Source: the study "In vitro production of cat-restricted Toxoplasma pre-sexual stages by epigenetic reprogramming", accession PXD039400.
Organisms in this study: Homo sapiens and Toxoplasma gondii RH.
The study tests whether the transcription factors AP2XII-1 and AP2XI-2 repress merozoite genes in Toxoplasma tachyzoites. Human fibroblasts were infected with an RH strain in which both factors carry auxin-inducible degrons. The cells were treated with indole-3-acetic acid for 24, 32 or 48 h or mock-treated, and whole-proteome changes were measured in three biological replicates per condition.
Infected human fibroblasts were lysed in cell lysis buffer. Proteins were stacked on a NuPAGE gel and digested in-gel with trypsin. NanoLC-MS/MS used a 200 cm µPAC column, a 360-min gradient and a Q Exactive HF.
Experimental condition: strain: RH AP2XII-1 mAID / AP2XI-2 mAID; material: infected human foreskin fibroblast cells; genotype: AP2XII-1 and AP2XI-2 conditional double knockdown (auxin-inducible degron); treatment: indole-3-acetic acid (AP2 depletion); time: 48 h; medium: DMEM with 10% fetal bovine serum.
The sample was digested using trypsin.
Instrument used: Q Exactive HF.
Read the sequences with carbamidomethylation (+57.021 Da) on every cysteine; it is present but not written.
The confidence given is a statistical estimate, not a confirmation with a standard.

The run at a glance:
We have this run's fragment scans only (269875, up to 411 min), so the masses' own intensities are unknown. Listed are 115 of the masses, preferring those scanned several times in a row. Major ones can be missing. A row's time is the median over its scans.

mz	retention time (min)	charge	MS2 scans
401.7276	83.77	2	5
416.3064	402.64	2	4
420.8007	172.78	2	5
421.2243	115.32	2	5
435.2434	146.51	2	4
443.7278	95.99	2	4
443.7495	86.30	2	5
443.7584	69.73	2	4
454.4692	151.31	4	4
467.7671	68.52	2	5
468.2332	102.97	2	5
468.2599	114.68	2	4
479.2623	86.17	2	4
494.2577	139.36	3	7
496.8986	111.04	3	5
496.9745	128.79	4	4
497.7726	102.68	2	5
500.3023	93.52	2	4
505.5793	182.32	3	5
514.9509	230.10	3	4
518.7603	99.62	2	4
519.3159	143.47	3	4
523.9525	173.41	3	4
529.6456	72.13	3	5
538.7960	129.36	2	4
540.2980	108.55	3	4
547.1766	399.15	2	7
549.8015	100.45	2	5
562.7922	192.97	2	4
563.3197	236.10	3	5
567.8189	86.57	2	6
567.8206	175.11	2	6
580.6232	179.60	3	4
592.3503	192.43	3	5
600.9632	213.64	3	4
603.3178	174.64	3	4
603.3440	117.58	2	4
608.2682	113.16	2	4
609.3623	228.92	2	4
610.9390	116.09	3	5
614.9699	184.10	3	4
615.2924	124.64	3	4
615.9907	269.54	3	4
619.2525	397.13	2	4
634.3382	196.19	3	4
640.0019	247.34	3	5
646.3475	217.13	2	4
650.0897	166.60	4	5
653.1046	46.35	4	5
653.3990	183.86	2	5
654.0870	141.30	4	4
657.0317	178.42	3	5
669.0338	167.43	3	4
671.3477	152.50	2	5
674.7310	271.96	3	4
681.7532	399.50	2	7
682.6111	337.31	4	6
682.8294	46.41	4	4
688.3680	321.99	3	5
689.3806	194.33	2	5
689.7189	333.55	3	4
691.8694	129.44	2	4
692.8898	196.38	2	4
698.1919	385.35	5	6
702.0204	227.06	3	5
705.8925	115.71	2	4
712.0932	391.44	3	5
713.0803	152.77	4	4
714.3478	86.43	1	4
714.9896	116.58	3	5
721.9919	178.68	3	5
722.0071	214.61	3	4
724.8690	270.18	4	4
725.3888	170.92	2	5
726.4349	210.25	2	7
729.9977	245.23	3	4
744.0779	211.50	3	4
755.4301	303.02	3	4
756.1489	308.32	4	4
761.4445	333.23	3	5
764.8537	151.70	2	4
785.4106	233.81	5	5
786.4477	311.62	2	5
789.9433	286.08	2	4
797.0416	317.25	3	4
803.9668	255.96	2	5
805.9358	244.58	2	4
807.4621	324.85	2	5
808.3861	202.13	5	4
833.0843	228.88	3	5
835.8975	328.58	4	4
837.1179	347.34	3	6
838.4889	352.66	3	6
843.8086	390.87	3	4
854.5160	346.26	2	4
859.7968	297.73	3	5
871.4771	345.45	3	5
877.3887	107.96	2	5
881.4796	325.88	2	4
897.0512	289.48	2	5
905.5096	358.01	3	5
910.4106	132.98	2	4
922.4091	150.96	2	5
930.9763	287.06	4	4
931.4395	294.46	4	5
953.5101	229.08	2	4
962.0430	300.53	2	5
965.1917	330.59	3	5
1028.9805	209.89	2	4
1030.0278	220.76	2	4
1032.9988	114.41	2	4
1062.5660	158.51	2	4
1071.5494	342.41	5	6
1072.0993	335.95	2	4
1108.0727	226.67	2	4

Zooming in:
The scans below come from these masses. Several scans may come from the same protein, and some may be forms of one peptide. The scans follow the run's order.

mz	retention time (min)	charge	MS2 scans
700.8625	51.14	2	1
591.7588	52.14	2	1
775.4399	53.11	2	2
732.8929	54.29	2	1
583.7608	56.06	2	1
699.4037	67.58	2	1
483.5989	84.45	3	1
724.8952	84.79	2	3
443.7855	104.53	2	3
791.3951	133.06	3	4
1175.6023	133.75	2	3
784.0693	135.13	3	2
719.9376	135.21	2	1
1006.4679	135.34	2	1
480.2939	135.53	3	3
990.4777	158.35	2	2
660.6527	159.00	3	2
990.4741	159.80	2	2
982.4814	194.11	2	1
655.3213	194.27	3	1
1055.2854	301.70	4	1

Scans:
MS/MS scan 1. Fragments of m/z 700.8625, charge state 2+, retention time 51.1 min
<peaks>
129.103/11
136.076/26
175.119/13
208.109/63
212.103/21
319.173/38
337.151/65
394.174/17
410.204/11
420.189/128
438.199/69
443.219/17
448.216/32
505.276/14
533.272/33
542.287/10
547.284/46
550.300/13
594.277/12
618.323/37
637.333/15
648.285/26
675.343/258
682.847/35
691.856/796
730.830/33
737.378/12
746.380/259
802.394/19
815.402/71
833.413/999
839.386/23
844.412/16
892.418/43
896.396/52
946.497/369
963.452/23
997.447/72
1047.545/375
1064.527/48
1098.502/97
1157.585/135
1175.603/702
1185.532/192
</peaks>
Labelled peaks: 175.119 [y1] | 319.173 [y3] | 448.216 [y4] | 547.284 [y5] | 618.323 [y6] | 675.343 [y7] | 746.380 [y8] | 833.413 [y9] | 946.497 [y10] | 1047.545 [y11] | 1175.603 [y12] | 815.402 [y9-H2O] | 1157.585 [y12-H2O] | 208.109 [b2-H2O] | 337.151 [b3-NH3] | 438.199 [b4-NH3] | 550.300 [b5-H2O] | 637.333 [b6-H2O] | 691.856 [precursor-H2O²⁺]
Likeliest peptide: QPQTLSAGAVESGR
How sure: 99%

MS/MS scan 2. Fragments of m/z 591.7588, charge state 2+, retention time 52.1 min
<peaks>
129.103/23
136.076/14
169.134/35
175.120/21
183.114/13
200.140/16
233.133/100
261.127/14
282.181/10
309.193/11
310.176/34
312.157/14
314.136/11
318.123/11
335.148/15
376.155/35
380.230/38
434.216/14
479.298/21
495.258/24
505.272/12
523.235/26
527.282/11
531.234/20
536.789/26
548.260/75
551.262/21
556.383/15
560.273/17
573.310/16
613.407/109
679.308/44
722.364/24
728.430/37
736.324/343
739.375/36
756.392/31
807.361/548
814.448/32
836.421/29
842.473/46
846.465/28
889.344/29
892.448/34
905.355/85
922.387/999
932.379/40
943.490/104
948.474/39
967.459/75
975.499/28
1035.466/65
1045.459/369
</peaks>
Labelled peaks: 175.120 [y1] | 335.148 [y2] | 434.216 [y3] | 548.260 [y4] | 679.308 [y5] | 736.324 [y6] | 807.361 [y7] | 922.387 [y8] | 1035.466 [y9] | 261.127 [b2] | 376.155 [b3] | 318.123 [y2-NH3] | 531.234 [y4-NH3] | 905.355 [y8-NH3] | 312.157 [b3-CH4SO] | 233.133 [a2]
Likeliest peptide: M[Oxidation]IDAGMNVCR
How sure: 99%

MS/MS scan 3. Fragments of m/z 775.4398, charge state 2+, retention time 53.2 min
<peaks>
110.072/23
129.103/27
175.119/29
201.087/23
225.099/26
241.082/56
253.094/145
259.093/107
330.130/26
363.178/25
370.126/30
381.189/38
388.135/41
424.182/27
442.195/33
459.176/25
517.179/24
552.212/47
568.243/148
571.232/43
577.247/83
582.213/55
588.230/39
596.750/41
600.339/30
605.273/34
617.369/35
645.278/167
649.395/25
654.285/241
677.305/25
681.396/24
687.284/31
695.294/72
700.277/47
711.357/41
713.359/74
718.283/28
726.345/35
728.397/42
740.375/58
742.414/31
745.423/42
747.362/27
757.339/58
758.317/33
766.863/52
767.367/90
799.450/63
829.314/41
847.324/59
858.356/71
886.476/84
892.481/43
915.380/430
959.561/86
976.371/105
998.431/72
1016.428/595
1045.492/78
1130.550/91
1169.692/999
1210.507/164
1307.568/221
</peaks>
Labelled peaks: 617.369 [y6] | 745.423 [y7] | 959.561 [y9] | 1169.692 [y11] | 649.395 [y12²⁺] | 253.094 [b2] | 381.189 [b3] | 129.103 [y1-H2O] | 600.339 [y6-NH3] | 728.397 [y7-NH3] | 363.178 [b3-H2O] | 225.099 [a2] | 681.396 [int(PITLQQ)] | 110.072 [imm. H]
Likeliest peptide: DHKPITLQQGATLK
How sure: 90%

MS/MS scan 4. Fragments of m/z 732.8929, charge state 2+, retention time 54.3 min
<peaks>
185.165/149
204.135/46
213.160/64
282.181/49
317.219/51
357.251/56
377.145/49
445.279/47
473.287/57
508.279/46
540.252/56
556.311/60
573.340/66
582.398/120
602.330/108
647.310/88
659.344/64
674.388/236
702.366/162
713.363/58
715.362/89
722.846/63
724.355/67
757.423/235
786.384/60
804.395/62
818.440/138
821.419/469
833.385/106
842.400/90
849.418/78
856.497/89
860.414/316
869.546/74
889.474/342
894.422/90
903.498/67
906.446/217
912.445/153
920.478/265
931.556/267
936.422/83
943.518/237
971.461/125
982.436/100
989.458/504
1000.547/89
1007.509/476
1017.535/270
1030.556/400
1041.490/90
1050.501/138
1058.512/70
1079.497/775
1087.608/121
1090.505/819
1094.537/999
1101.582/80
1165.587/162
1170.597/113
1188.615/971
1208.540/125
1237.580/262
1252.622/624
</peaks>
Labelled peaks: 204.135 [y2] | 317.219 [y3] | 445.279 [y4] | 573.340 [y5] | 674.388 [y6] | 821.419 [y7] | 920.478 [y8] | 1007.509 [y9] | 1094.537 [y10] | 1165.587 [y11] | 1252.622 [y12] | 213.160 [b2] | 556.311 [y5-NH3] | 757.423 [y7-CH4SO] | 804.395 [y7-NH3] | 943.518 [y9-CH4SO] | 1030.556 [y10-CH4SO] | 282.181 [b3-H2O] | 185.165 [a2]
Likeliest peptide: LVSASSVM[Oxidation]TQQLGK
How sure: 99%
Likely interfering peptide: NDFTEEEEAQVR (2+, m/z 733.82): 377.145 [b3] | 473.287 [y4] | 602.330 [y5] | 860.414 [y7] | 989.458 [y8] | 1090.505 [y9]

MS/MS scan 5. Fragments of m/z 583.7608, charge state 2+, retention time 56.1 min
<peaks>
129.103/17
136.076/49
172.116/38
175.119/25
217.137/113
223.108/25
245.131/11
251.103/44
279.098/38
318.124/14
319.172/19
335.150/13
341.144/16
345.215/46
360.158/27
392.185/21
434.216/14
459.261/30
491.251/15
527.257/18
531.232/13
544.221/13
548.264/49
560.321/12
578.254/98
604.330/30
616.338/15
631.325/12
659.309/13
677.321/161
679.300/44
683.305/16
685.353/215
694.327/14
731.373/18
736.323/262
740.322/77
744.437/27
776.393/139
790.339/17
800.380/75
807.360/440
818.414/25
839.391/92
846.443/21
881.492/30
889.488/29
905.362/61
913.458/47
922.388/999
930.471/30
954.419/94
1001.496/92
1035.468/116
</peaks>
Against scan 2, the neutral mass is about 16.00 Da lighter. The peaks in common include scan 2's y2, y3, y4, y5, y6, y7, y8 and y9. Shifted by that mass: scan 2's b2 to 245.131, b3 to 360.158.
Labelled peaks: 175.119 [y1] | 335.150 [y2] | 434.216 [y3] | 548.264 [y4] | 679.300 [y5] | 736.323 [y6] | 807.360 [y7] | 922.388 [y8] | 1035.468 [y9] | 245.131 [b2] | 360.158 [b3] | 318.124 [y2-NH3] | 531.232 [y4-NH3] | 790.339 [y7-NH3] | 905.362 [y8-NH3] | 217.137 [a2]
Likeliest peptide: MIDAGMNVCR
How sure: 99%
Likely interfering peptide: YSLDPENPTK (2+, m/z 582.28): 251.103 [b2] | 345.215 [y3] | 685.353 [y6] | 800.380 [y7] | 913.458 [y8]

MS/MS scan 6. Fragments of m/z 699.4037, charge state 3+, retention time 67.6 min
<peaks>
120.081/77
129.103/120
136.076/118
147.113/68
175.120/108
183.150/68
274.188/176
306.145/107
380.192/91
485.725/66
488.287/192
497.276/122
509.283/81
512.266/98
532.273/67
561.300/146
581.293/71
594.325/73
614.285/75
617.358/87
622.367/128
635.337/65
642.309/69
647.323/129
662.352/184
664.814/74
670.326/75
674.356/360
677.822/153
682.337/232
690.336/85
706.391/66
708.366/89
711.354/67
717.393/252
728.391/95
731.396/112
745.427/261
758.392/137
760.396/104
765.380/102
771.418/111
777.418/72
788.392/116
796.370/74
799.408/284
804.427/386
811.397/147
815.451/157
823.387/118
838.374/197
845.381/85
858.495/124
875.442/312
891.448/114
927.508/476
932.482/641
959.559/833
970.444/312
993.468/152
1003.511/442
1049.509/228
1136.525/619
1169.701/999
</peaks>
Compared with scan 3, the neutral mass is about 546.32 Da heavier. Recurring here: scan 3's y6, y7, y9 and y11. Moved by the same mass: scan 3's b2 to 799.408 (b7 here), b3 to 927.508 (b8 here).
Labelled peaks: 147.113 [y1] | 617.358 [y6] | 745.427 [y7] | 858.495 [y8] | 959.559 [y9] | 1169.701 [y11] | 306.145 [b3] | 662.352 [b6] | 799.408 [b7] | 927.508 [b8] | 129.103 [y1-H2O] | 728.391 [y7-NH3] | 771.418 [a7] | 509.283 [int(KDHK)] | 120.081 [imm. F]
Likeliest peptide: TGFLKDHKPITLQQGATLK
How sure: 99%

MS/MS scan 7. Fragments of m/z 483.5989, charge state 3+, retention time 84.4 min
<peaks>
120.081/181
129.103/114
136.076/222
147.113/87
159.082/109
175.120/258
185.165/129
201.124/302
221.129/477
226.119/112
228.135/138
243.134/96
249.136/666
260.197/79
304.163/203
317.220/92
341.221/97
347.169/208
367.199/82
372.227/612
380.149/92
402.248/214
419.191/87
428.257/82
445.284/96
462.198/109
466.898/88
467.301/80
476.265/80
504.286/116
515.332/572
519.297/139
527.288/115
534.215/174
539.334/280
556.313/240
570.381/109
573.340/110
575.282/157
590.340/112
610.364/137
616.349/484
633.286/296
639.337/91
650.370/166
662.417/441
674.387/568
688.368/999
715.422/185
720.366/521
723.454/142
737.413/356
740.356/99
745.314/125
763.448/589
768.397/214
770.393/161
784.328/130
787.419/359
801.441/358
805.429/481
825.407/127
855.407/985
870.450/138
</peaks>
Against scan 4, this peptide measures about 16.00 Da lighter. Recurring here: that scan's y3, y4, y5 and y6. Moved by the same mass: scan 4's y7 to 805.429.
Labelled peaks: 147.113 [y1] | 317.220 [y3] | 445.284 [y4] | 573.340 [y5] | 674.387 [y6] | 805.429 [y7] | 129.103 [y1-H2O] | 428.257 [y4-NH3] | 556.313 [y5-NH3] | 787.419 [y7-H2O] | 527.288 [b6-H2O] | 185.165 [a2]
Likeliest peptide: LVSASSVMTQQLGK
How sure: 90%

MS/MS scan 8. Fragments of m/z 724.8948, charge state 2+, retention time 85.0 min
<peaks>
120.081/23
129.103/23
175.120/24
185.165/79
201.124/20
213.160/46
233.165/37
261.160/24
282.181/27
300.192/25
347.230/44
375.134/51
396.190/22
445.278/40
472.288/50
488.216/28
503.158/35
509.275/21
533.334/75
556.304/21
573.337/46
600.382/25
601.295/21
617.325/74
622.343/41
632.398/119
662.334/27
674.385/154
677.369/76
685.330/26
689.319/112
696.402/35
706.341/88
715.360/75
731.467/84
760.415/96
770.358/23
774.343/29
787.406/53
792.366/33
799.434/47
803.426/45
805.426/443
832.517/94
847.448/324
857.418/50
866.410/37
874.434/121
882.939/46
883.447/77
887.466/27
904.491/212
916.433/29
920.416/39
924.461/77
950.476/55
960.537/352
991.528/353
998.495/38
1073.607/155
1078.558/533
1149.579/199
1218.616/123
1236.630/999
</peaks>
The same neutral mass as scan 7, in a different charge state. The peaks in common include scan 7's y4, y5, y6 and y7.
Labelled peaks: 445.278 [y4] | 573.337 [y5] | 674.385 [y6] | 805.426 [y7] | 904.491 [y8] | 991.528 [y9] | 1078.558 [y10] | 1236.630 [y12] | 213.160 [b2] | 300.192 [b3] | 129.103 [y1-H2O] | 887.466 [y8-NH3] | 1218.616 [y12-H2O] | 282.181 [b3-H2O] | 185.165 [a2]
Likeliest peptide: LVSASSVMTQQLGK
How sure: 99%
Likely interfering peptide: IFM[Oxidation]CSADKENQTVVSVSLK (3+, m/z 724.70): 261.160 [b2] | 347.230 [y3] | 533.334 [y5] | 632.398 [y6] | 731.467 [y7] | 832.517 [y8]

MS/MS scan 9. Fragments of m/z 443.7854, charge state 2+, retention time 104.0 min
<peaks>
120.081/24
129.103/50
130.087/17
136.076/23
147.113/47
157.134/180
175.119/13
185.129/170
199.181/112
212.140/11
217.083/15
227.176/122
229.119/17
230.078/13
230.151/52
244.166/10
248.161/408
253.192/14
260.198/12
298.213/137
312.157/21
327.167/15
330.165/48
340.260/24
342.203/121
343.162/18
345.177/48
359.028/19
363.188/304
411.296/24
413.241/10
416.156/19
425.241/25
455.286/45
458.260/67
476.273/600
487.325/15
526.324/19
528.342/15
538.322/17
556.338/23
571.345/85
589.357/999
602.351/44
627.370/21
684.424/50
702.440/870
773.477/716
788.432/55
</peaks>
Labelled peaks: 147.113 [y1] | 248.161 [y2] | 363.188 [y3] | 476.273 [y4] | 589.357 [y5] | 702.440 [y6] | 773.477 [y7] | 185.129 [b2] | 298.213 [b3] | 411.296 [b4] | 129.103 [y1-H2O] | 130.087 [y1-NH3] | 230.151 [y2-H2O] | 345.177 [y3-H2O] | 458.260 [y4-H2O] | 571.345 [y5-H2O] | 684.424 [y6-H2O] | 157.134 [a2] | 199.181 [int(IL-CO)] | 217.083 [int(DT)] | 227.176 [int(IL)] | 229.119 [int(LD)] | 312.157 [int(LDT-H2O)] | 330.165 [int(LDT)] | 340.260 [int(ILL)] | 342.203 [int(LLD)] | 455.286 [int(ILLD)]
Likeliest peptide: LAILLDTK
How sure: 99%

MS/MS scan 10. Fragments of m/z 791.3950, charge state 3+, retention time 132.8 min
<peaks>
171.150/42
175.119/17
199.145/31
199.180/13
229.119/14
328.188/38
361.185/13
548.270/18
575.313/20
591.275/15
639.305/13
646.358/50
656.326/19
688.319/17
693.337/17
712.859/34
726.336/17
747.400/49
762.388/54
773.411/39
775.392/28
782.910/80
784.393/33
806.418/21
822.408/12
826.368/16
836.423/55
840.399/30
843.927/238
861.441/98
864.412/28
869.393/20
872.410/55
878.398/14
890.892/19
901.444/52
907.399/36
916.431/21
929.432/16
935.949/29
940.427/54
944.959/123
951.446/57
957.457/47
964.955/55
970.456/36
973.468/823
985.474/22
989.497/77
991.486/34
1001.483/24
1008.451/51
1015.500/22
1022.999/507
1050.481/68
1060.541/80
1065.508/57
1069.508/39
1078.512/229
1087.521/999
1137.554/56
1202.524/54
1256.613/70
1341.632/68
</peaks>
Labelled peaks: nothing assigned
Likeliest peptide: unknown

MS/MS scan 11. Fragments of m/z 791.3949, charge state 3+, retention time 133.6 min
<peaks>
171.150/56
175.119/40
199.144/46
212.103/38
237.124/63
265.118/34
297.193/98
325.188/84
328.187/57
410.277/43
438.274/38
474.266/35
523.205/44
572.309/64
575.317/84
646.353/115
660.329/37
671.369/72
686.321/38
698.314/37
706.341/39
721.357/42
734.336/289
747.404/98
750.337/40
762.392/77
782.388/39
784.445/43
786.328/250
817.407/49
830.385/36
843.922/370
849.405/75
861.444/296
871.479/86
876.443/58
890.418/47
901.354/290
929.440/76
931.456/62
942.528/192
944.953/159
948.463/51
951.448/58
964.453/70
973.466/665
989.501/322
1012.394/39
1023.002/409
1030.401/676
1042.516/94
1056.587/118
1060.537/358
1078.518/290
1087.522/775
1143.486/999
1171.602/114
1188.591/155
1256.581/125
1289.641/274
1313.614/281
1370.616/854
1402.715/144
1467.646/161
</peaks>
Labelled peaks: nothing assigned
Likeliest peptide: no confident match

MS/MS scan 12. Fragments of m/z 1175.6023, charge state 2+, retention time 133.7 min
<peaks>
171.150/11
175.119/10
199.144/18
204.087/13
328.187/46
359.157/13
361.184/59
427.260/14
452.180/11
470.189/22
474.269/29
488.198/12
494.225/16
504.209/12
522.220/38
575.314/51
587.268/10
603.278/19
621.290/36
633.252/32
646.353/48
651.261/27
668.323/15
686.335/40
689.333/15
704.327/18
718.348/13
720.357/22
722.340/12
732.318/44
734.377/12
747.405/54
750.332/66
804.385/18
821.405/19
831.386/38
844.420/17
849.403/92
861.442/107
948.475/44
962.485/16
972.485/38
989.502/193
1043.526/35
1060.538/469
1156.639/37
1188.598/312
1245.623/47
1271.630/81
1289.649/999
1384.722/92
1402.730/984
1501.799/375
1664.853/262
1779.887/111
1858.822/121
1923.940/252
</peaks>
Labelled peaks: 175.119 [y1] | 361.184 [y3] | 474.269 [y4] | 575.314 [y5] | 646.353 [y6] | 747.405 [y7] | 861.442 [y8] | 989.502 [y9] | 1060.538 [y10] | 1188.598 [y11] | 1289.649 [y12] | 1402.730 [y13] | 1501.799 [y14] | 1664.853 [y15] | 1779.887 [y16] | 1923.940 [y18] | 962.485 [y18²⁺] | 199.144 [b2] | 328.187 [b3] | 427.260 [b4] | 686.335 [b7] | 849.403 [b8] | 948.475 [b9] | 844.420 [y8-NH3] | 972.485 [y9-NH3] | 1271.630 [y12-H2O] | 1384.722 [y13-H2O] | 668.323 [b7-H2O] | 831.386 [b8-H2O] | 171.150 [a2] | 821.405 [a8] | 359.157 [int(VGSD)]
Likeliest peptide: VVEVGSDYVITQAQNTATIGER
How sure: 99%

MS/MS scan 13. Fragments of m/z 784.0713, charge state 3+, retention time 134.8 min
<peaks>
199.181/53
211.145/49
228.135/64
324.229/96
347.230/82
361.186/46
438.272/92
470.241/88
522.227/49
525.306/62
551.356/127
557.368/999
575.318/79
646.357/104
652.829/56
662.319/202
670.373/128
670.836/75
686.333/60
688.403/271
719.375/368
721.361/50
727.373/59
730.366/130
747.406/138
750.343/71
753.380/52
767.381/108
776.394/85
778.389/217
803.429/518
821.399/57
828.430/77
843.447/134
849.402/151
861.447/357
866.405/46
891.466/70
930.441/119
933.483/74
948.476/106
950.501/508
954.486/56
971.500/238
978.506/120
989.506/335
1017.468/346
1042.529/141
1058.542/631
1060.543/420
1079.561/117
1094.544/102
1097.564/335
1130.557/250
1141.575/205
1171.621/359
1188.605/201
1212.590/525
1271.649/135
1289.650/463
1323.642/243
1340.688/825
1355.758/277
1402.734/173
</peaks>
The same neutral mass as scan 12, at another charge. Recurring here: that scan's y6, y7, y8, y9, y10, y11, y12 and y13.
Labelled peaks: 361.186 [y3] | 575.318 [y5] | 646.357 [y6] | 747.406 [y7] | 861.447 [y8] | 989.506 [y9] | 1060.543 [y10] | 1188.605 [y11] | 1289.650 [y12] | 1402.734 [y13] | 686.333 [b7] | 849.402 [b8] | 948.476 [b9] | 971.500 [y9-H2O] | 1042.529 [y10-H2O] | 1271.649 [y12-H2O] | 778.389 [precursor-NH3³⁺]
Likeliest peptide: VVEVGSDYVITQAQNTATIGER
How sure: 99%
Likely interfering peptide: NVALLSQLYHSPAR (2+, m/z 784.93): 730.366 [y6] | 843.447 [y7] | 1058.542 [y9] | 1171.621 [y10] | 1355.758 [y12]

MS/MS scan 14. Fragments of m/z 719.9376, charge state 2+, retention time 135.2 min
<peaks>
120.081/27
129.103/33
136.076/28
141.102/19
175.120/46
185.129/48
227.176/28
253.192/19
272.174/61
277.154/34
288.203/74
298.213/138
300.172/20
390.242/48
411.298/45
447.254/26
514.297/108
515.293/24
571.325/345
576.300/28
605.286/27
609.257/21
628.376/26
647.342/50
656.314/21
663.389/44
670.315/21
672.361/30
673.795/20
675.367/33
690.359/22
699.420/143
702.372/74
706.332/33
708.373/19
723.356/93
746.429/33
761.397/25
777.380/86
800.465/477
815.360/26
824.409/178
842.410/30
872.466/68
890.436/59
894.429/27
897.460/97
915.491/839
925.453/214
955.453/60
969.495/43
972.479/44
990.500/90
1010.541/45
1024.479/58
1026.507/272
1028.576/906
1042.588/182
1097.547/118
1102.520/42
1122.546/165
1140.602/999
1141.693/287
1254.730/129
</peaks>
Against scan 9, this peptide measures about 552.30 Da heavier. The peaks in common include that scan's b2, b3 and b4. Shifted by that mass: scan 9's y1 to 699.420 (y6 here), y2 to 800.465 (y7 here), y3 to 915.491 (y8 here), y4 to 1028.576 (y9 here).
Labelled peaks: 175.120 [y1] | 288.203 [y2] | 514.297 [y4] | 571.325 [y5] | 699.420 [y6] | 800.465 [y7] | 915.491 [y8] | 1028.576 [y9] | 663.389 [y12²⁺] | 185.129 [b2] | 298.213 [b3] | 411.298 [b4] | 227.176 [int(IL)]
Likeliest peptide: LAILLDTKGPEIR
How sure: 99%

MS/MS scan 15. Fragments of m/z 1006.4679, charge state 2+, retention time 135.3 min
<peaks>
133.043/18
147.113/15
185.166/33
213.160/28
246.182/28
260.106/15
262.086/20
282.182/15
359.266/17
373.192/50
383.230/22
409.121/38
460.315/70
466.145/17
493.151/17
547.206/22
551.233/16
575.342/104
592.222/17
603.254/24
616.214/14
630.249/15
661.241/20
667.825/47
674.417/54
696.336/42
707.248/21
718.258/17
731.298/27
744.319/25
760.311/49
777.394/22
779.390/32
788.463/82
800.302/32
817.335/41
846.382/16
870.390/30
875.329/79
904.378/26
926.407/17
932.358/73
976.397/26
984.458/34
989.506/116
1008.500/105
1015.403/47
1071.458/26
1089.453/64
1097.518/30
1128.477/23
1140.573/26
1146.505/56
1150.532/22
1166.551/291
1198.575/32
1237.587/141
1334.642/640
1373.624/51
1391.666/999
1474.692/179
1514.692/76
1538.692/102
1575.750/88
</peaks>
Labelled peaks: 147.113 [y1] | 246.182 [y2] | 359.266 [y3] | 460.315 [y4] | 575.342 [y5] | 1166.551 [y9] | 1237.587 [y10] | 1334.642 [y11] | 667.825 [y11²⁺] | 1391.666 [y12] | 696.336 [y12²⁺] | 1538.692 [y13] | 213.160 [b2] | 373.192 [b3] | 846.382 [b8] | 1474.692 [y13-CH4SO] | 1575.750 [y14-CH4SO] | 185.166 [a2] | 260.106 [int(VC)] | 262.086 [int(CT)] | 409.121 [int(CTM[Oxidation])] | 466.145 [int(CTM[Oxidation]G)] | 493.151 [int(CW[Dioxidation]N)] | 592.222 [int(CW[Dioxidation]NV)] | 661.241 [int(PACW[Dioxidation]N)] | 760.311 [int(PACW[Dioxidation]NV)] | 133.043 [imm. C(cam)]
Likeliest peptide: IVCTM[Oxidation]GPACW[Dioxidation]NVDTLVK
How sure: 90%

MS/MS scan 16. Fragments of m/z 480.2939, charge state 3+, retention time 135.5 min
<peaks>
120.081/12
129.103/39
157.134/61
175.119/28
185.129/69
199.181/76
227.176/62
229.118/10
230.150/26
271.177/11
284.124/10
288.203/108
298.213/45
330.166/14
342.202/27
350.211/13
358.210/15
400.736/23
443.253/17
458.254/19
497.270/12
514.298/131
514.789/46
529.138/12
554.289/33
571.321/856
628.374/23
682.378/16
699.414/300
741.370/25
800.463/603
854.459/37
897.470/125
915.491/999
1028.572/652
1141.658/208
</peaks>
The same neutral mass as scan 14, at another charge and at about the same time. Recurring here: that scan's y1, y2, y4, y5, y6, y7, y8 and y9.
Labelled peaks: 175.119 [y1] | 288.203 [y2] | 514.298 [y4] | 571.321 [y5] | 699.414 [y6] | 350.211 [y6²⁺] | 800.463 [y7] | 400.736 [y7²⁺] | 915.491 [y8] | 458.254 [y8²⁺] | 1028.572 [y9] | 514.789 [y9²⁺] | 1141.658 [y10] | 185.129 [b2] | 298.213 [b3] | 271.177 [y2-NH3] | 497.270 [y4-NH3] | 554.289 [y5-NH3] | 157.134 [a2] | 199.181 [int(IL-CO)] | 227.176 [int(IL)] | 229.118 [int(LD)] | 230.150 [int(TK)] | 284.124 [int(GPE)] | 330.166 [int(LDT)] | 342.202 [int(LLD)] | 443.253 [int(LLDT)]
Likeliest peptide: LAILLDTKGPEIR
How sure: 99%

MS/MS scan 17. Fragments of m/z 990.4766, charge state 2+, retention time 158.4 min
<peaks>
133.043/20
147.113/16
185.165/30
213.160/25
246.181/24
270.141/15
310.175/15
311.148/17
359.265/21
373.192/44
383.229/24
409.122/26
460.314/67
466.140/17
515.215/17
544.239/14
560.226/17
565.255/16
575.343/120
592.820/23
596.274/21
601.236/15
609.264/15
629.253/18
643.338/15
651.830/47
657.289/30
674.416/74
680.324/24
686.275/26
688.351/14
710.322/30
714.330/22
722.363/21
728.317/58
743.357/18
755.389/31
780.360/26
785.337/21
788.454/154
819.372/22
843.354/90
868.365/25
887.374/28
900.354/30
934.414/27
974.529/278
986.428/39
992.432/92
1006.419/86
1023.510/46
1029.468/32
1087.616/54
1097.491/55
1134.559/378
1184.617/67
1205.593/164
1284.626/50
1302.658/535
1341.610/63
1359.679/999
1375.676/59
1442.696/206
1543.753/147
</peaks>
Against scan 15, the neutral mass is about 31.98 Da lighter. The peaks in common include scan 15's b2, b3, y1, y2, y3, y4 and y5. Shifted by that mass, divided by the ion's charge: scan 15's y9 to 1134.559, y10 to 1205.593, y11 to 1302.658, y11²⁺ to 651.830, y12 to 1359.679.
Labelled peaks: 147.113 [y1] | 246.181 [y2] | 359.265 [y3] | 460.314 [y4] | 575.343 [y5] | 674.416 [y6] | 788.454 [y7] | 974.529 [y8] | 1134.559 [y9] | 1205.593 [y10] | 1302.658 [y11] | 651.830 [y11²⁺] | 1359.679 [y12] | 213.160 [b2] | 373.192 [b3] | 1006.419 [b9] | 1284.626 [y11-H2O] | 1543.753 [y14-CH4SO] | 1341.610 [b12-CH4SO] | 185.165 [a2] | 409.122 [int(CTM[Oxidation])] | 466.140 [int(CTM[Oxidation]G)] | 560.226 [int(CWNV)] | 629.253 [int(PACWN)] | 728.317 [int(PACWNV)] | 133.043 [imm. C(cam)]
Likeliest peptide: IVCTM[Oxidation]GPACWNVDTLVK
How sure: 99%

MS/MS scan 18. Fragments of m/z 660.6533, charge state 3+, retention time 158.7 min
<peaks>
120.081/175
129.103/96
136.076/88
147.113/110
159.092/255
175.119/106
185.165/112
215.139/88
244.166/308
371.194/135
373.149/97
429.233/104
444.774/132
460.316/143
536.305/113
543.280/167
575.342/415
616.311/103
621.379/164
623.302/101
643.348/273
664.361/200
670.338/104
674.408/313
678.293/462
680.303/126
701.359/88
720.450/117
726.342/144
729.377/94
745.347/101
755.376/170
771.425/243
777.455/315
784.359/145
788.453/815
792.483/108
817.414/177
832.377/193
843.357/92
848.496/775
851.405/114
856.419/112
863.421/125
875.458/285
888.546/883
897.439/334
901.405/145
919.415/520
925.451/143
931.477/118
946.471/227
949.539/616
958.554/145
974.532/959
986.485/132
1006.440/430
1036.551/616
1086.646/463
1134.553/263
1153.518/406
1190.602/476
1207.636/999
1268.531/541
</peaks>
The same neutral mass as scan 17, in a different charge state and at about the same time. Recurring here: that scan's y1, y4, y5, y6, y7, y8 and y9.
Labelled peaks: 147.113 [y1] | 460.316 [y4] | 575.342 [y5] | 674.408 [y6] | 788.453 [y7] | 974.532 [y8] | 1134.553 [y9] | 678.293 [b6] | 129.103 [y1-H2O] | 771.425 [y7-NH3] | 745.347 [y13-NH3²⁺] | 185.165 [a2] | 429.233 [int(VDTL)] | 159.092 [imm. W]
Likeliest peptide: IVCTM[Oxidation]GPACWNVDTLVK
How sure: 99%

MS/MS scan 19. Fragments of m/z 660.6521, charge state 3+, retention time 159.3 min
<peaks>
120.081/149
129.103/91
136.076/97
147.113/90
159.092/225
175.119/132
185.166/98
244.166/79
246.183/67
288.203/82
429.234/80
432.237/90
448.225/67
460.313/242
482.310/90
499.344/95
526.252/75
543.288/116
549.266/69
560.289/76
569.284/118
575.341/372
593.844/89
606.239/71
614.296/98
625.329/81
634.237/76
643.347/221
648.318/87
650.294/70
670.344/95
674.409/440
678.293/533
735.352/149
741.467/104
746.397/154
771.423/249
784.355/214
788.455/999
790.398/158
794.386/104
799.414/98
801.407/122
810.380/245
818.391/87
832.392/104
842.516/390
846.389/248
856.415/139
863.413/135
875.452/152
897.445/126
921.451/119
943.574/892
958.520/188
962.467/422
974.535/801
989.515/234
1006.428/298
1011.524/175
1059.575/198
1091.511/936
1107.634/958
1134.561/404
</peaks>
The same precursor as scan 18. Recurring here: that scan's b6, y1, y4, y5, y6, y7, y8 and y9.
Labelled peaks: 147.113 [y1] | 246.183 [y2] | 460.313 [y4] | 575.341 [y5] | 674.409 [y6] | 788.455 [y7] | 974.535 [y8] | 1134.561 [y9] | 678.293 [b6] | 846.389 [b8] | 1006.428 [b9] | 129.103 [y1-H2O] | 771.423 [y7-NH3] | 614.296 [b6-CH4SO] | 185.166 [a2] | 818.391 [a8] | 429.234 [int(VDTL)] | 159.092 [imm. W]
Likeliest peptide: IVCTM[Oxidation]GPACWNVDTLVK
How sure: 99%

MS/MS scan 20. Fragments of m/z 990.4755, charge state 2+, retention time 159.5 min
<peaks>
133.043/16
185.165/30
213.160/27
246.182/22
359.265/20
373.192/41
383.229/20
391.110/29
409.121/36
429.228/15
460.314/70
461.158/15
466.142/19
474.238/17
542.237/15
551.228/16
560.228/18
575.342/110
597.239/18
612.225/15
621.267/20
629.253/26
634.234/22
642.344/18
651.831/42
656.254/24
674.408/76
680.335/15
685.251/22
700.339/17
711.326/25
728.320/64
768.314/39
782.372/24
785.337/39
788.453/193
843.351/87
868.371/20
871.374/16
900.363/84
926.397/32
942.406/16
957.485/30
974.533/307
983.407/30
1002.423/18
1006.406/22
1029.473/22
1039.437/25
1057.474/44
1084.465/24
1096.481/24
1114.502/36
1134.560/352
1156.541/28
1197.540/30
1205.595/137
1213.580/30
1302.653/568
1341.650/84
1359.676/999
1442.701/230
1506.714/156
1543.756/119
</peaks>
The same neutral mass as scan 18, at another charge. Recurring here: scan 18's y4, y5, y6, y7, y8 and y9.
Labelled peaks: 246.182 [y2] | 359.265 [y3] | 460.314 [y4] | 575.342 [y5] | 674.408 [y6] | 788.453 [y7] | 974.533 [y8] | 1134.560 [y9] | 1205.595 [y10] | 1302.653 [y11] | 651.831 [y11²⁺] | 1359.676 [y12] | 680.335 [y12²⁺] | 1506.714 [y13] | 213.160 [b2] | 373.192 [b3] | 474.238 [b4] | 621.267 [b5] | 1006.406 [b9] | 1341.650 [y12-H2O] | 1543.756 [y14-CH4SO] | 185.165 [a2] | 391.110 [int(CTM[Oxidation]-H2O)] | 409.121 [int(CTM[Oxidation])] | 461.158 [int(CWN)] | 466.142 [int(CTM[Oxidation]G)] | 560.228 [int(CWNV)] | 629.253 [int(PACWN)] | 728.320 [int(PACWNV)] | 133.043 [imm. C(cam)]
Likeliest peptide: IVCTM[Oxidation]GPACWNVDTLVK
How sure: 99%

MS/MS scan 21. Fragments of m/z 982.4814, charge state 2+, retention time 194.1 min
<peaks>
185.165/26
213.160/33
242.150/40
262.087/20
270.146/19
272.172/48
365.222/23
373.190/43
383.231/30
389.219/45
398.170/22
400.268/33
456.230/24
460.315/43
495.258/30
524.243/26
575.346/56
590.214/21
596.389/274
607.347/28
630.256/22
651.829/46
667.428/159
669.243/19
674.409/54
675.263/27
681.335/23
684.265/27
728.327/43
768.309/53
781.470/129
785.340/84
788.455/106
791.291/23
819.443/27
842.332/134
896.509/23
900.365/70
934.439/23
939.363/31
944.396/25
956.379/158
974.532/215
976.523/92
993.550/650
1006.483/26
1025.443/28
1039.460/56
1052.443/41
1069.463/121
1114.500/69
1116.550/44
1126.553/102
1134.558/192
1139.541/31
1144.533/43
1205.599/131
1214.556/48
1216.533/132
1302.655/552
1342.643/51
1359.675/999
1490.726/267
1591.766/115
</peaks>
Against scan 19, this peptide measures about 15.99 Da lighter. The peaks in common include that scan's y4, y5, y6, y7, y8 and y9.
Labelled peaks: 460.315 [y4] | 575.346 [y5] | 674.409 [y6] | 788.455 [y7] | 974.532 [y8] | 1134.558 [y9] | 1205.599 [y10] | 1302.655 [y11] | 651.829 [y11²⁺] | 1359.675 [y12] | 1490.726 [y13] | 1591.766 [y14] | 213.160 [b2] | 373.190 [b3] | 1116.550 [y9-H2O] | 1342.643 [y12-NH3] | 456.230 [b4-H2O] | 185.165 [a2] | 262.087 [int(CT)]
Likeliest peptide: IVCTMGPACWNVDTLVK
How sure: 99%

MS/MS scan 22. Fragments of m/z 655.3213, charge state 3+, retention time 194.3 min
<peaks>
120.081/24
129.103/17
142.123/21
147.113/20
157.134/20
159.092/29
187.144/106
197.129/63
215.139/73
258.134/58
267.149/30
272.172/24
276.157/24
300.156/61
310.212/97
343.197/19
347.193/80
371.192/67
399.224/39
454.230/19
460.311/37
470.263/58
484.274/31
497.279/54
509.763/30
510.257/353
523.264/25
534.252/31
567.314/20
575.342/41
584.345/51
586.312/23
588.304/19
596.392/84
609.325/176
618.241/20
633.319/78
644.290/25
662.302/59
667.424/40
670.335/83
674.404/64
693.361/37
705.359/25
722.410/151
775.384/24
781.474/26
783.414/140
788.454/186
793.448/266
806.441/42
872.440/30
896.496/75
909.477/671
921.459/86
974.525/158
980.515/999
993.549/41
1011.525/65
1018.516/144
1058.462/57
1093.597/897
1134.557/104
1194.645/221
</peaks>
Same neutral mass as scan 21, at another charge and at about the same time. Shared peaks include scan 21's y4, y5, y6, y7, y8 and y9.
Labelled peaks: 147.113 [y1] | 460.311 [y4] | 575.342 [y5] | 674.404 [y6] | 788.454 [y7] | 974.525 [y8] | 1134.557 [y9] | 662.302 [b6] | 129.103 [y1-H2O] | 644.290 [b6-H2O] | 159.092 [imm. W]
Likeliest peptide: IVCTMGPACWNVDTLVK
How sure: 90%
Likely interfering peptide: LTLADALVYAEK (2+, m/z 653.87): 215.139 [b2] | 276.157 [y2] | 347.193 [y3] | 510.257 [y4] | 609.325 [y5] | 722.410 [y6] | 793.448 [y7]

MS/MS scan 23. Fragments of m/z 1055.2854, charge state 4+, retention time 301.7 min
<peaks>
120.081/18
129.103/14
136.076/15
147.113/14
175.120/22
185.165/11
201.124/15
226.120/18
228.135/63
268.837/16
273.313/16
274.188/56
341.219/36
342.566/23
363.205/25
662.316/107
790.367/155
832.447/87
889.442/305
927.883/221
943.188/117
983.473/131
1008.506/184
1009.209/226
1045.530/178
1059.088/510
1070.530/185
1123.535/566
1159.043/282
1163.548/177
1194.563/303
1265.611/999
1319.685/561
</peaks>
Labelled peaks: 175.120 [y1] | 274.188 [y2] | 662.316 [y6] | 790.367 [y7] | 889.442 [y8] | 1123.535 [y10] | 1194.563 [y11] | 1265.611 [y12] | 228.135 [b2] | 341.219 [b3] | 1059.088 [b19²⁺] | 1008.506 [b27³⁺] | 120.081 [imm. F]
Likeliest peptide: VQLPVIGEKDKHDILNFGIPM[Oxidation]GCNFIAASFVQSADDVR via the M+1 peak
How sure: 55%
Alternative assignments: VQLPVIGEKDKHDILNFGIPM[Oxidation]GCN[Deamidated]FIAASFVQSADDVR (prob. 30%)
The 1 Da shift has two readings: isotope or deamidation.

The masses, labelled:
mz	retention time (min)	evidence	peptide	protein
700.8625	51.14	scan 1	QPQTLSAGAVESGR	Pyruvate kinase (A0A0F7UWM4)
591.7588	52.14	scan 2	M[Oxidation]IDAGMNVCR	Pyruvate kinase (A0A0F7UWM4)
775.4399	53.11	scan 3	DHKPITLQQGATLK	Pyruvate kinase (A0A0F7UWM4)
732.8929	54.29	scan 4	LVSASSVM[Oxidation]TQQLGK	Pyruvate kinase (A0A0F7UWM4)
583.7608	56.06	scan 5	MIDAGMNVCR	Pyruvate kinase (A0A0F7UWM4)
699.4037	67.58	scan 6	TGFLKDHKPITLQQGATLK	Pyruvate kinase (A0A0F7UWM4)
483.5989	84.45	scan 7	LVSASSVMTQQLGK	Pyruvate kinase (A0A0F7UWM4)
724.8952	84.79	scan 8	LVSASSVMTQQLGK	Pyruvate kinase (A0A0F7UWM4)
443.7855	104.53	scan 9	LAILLDTK	Pyruvate kinase (A0A0F7UWM4)
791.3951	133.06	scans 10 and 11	not assigned	-
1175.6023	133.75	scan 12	VVEVGSDYVITQAQNTATIGER	Pyruvate kinase (A0A0F7UWM4)
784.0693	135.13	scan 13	VVEVGSDYVITQAQNTATIGER	Pyruvate kinase (A0A0F7UWM4)
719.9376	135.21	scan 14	LAILLDTKGPEIR	Pyruvate kinase (A0A0F7UWM4)
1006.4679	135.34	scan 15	IVCTM[Oxidation]GPACW[Dioxidation]NVDTLVK	Pyruvate kinase (A0A0F7UWM4)
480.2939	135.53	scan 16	LAILLDTKGPEIR	Pyruvate kinase (A0A0F7UWM4)
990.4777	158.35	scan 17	IVCTM[Oxidation]GPACWNVDTLVK	Pyruvate kinase (A0A0F7UWM4)
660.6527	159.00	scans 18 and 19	IVCTM[Oxidation]GPACWNVDTLVK	Pyruvate kinase (A0A0F7UWM4)
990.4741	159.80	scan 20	IVCTM[Oxidation]GPACWNVDTLVK	Pyruvate kinase (A0A0F7UWM4)
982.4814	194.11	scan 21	IVCTMGPACWNVDTLVK	Pyruvate kinase (A0A0F7UWM4)
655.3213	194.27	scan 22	IVCTMGPACWNVDTLVK	Pyruvate kinase (A0A0F7UWM4)
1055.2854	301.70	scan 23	VQLPVIGEKDKHDILNFGIPM[Oxidation]GCNFIAASFVQSADDVR via the M+1 peak (uncertain)	Pyruvate kinase (A0A0F7UWM4)

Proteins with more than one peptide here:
- Scans 1, 2, 3, 4, 5, 6, 7, 8, 9, 12, 13, 14, 15, 16, 17, 18, 19, 20, 21, 22 and 23: 10 peptides of Pyruvate kinase (BN1205_077720, A0A0F7UWM4, Toxoplasma gondii). These scans cover residues 5-18, 22-35, 60-86, 116-147, 189-210 and 220-257 of its 531 residues.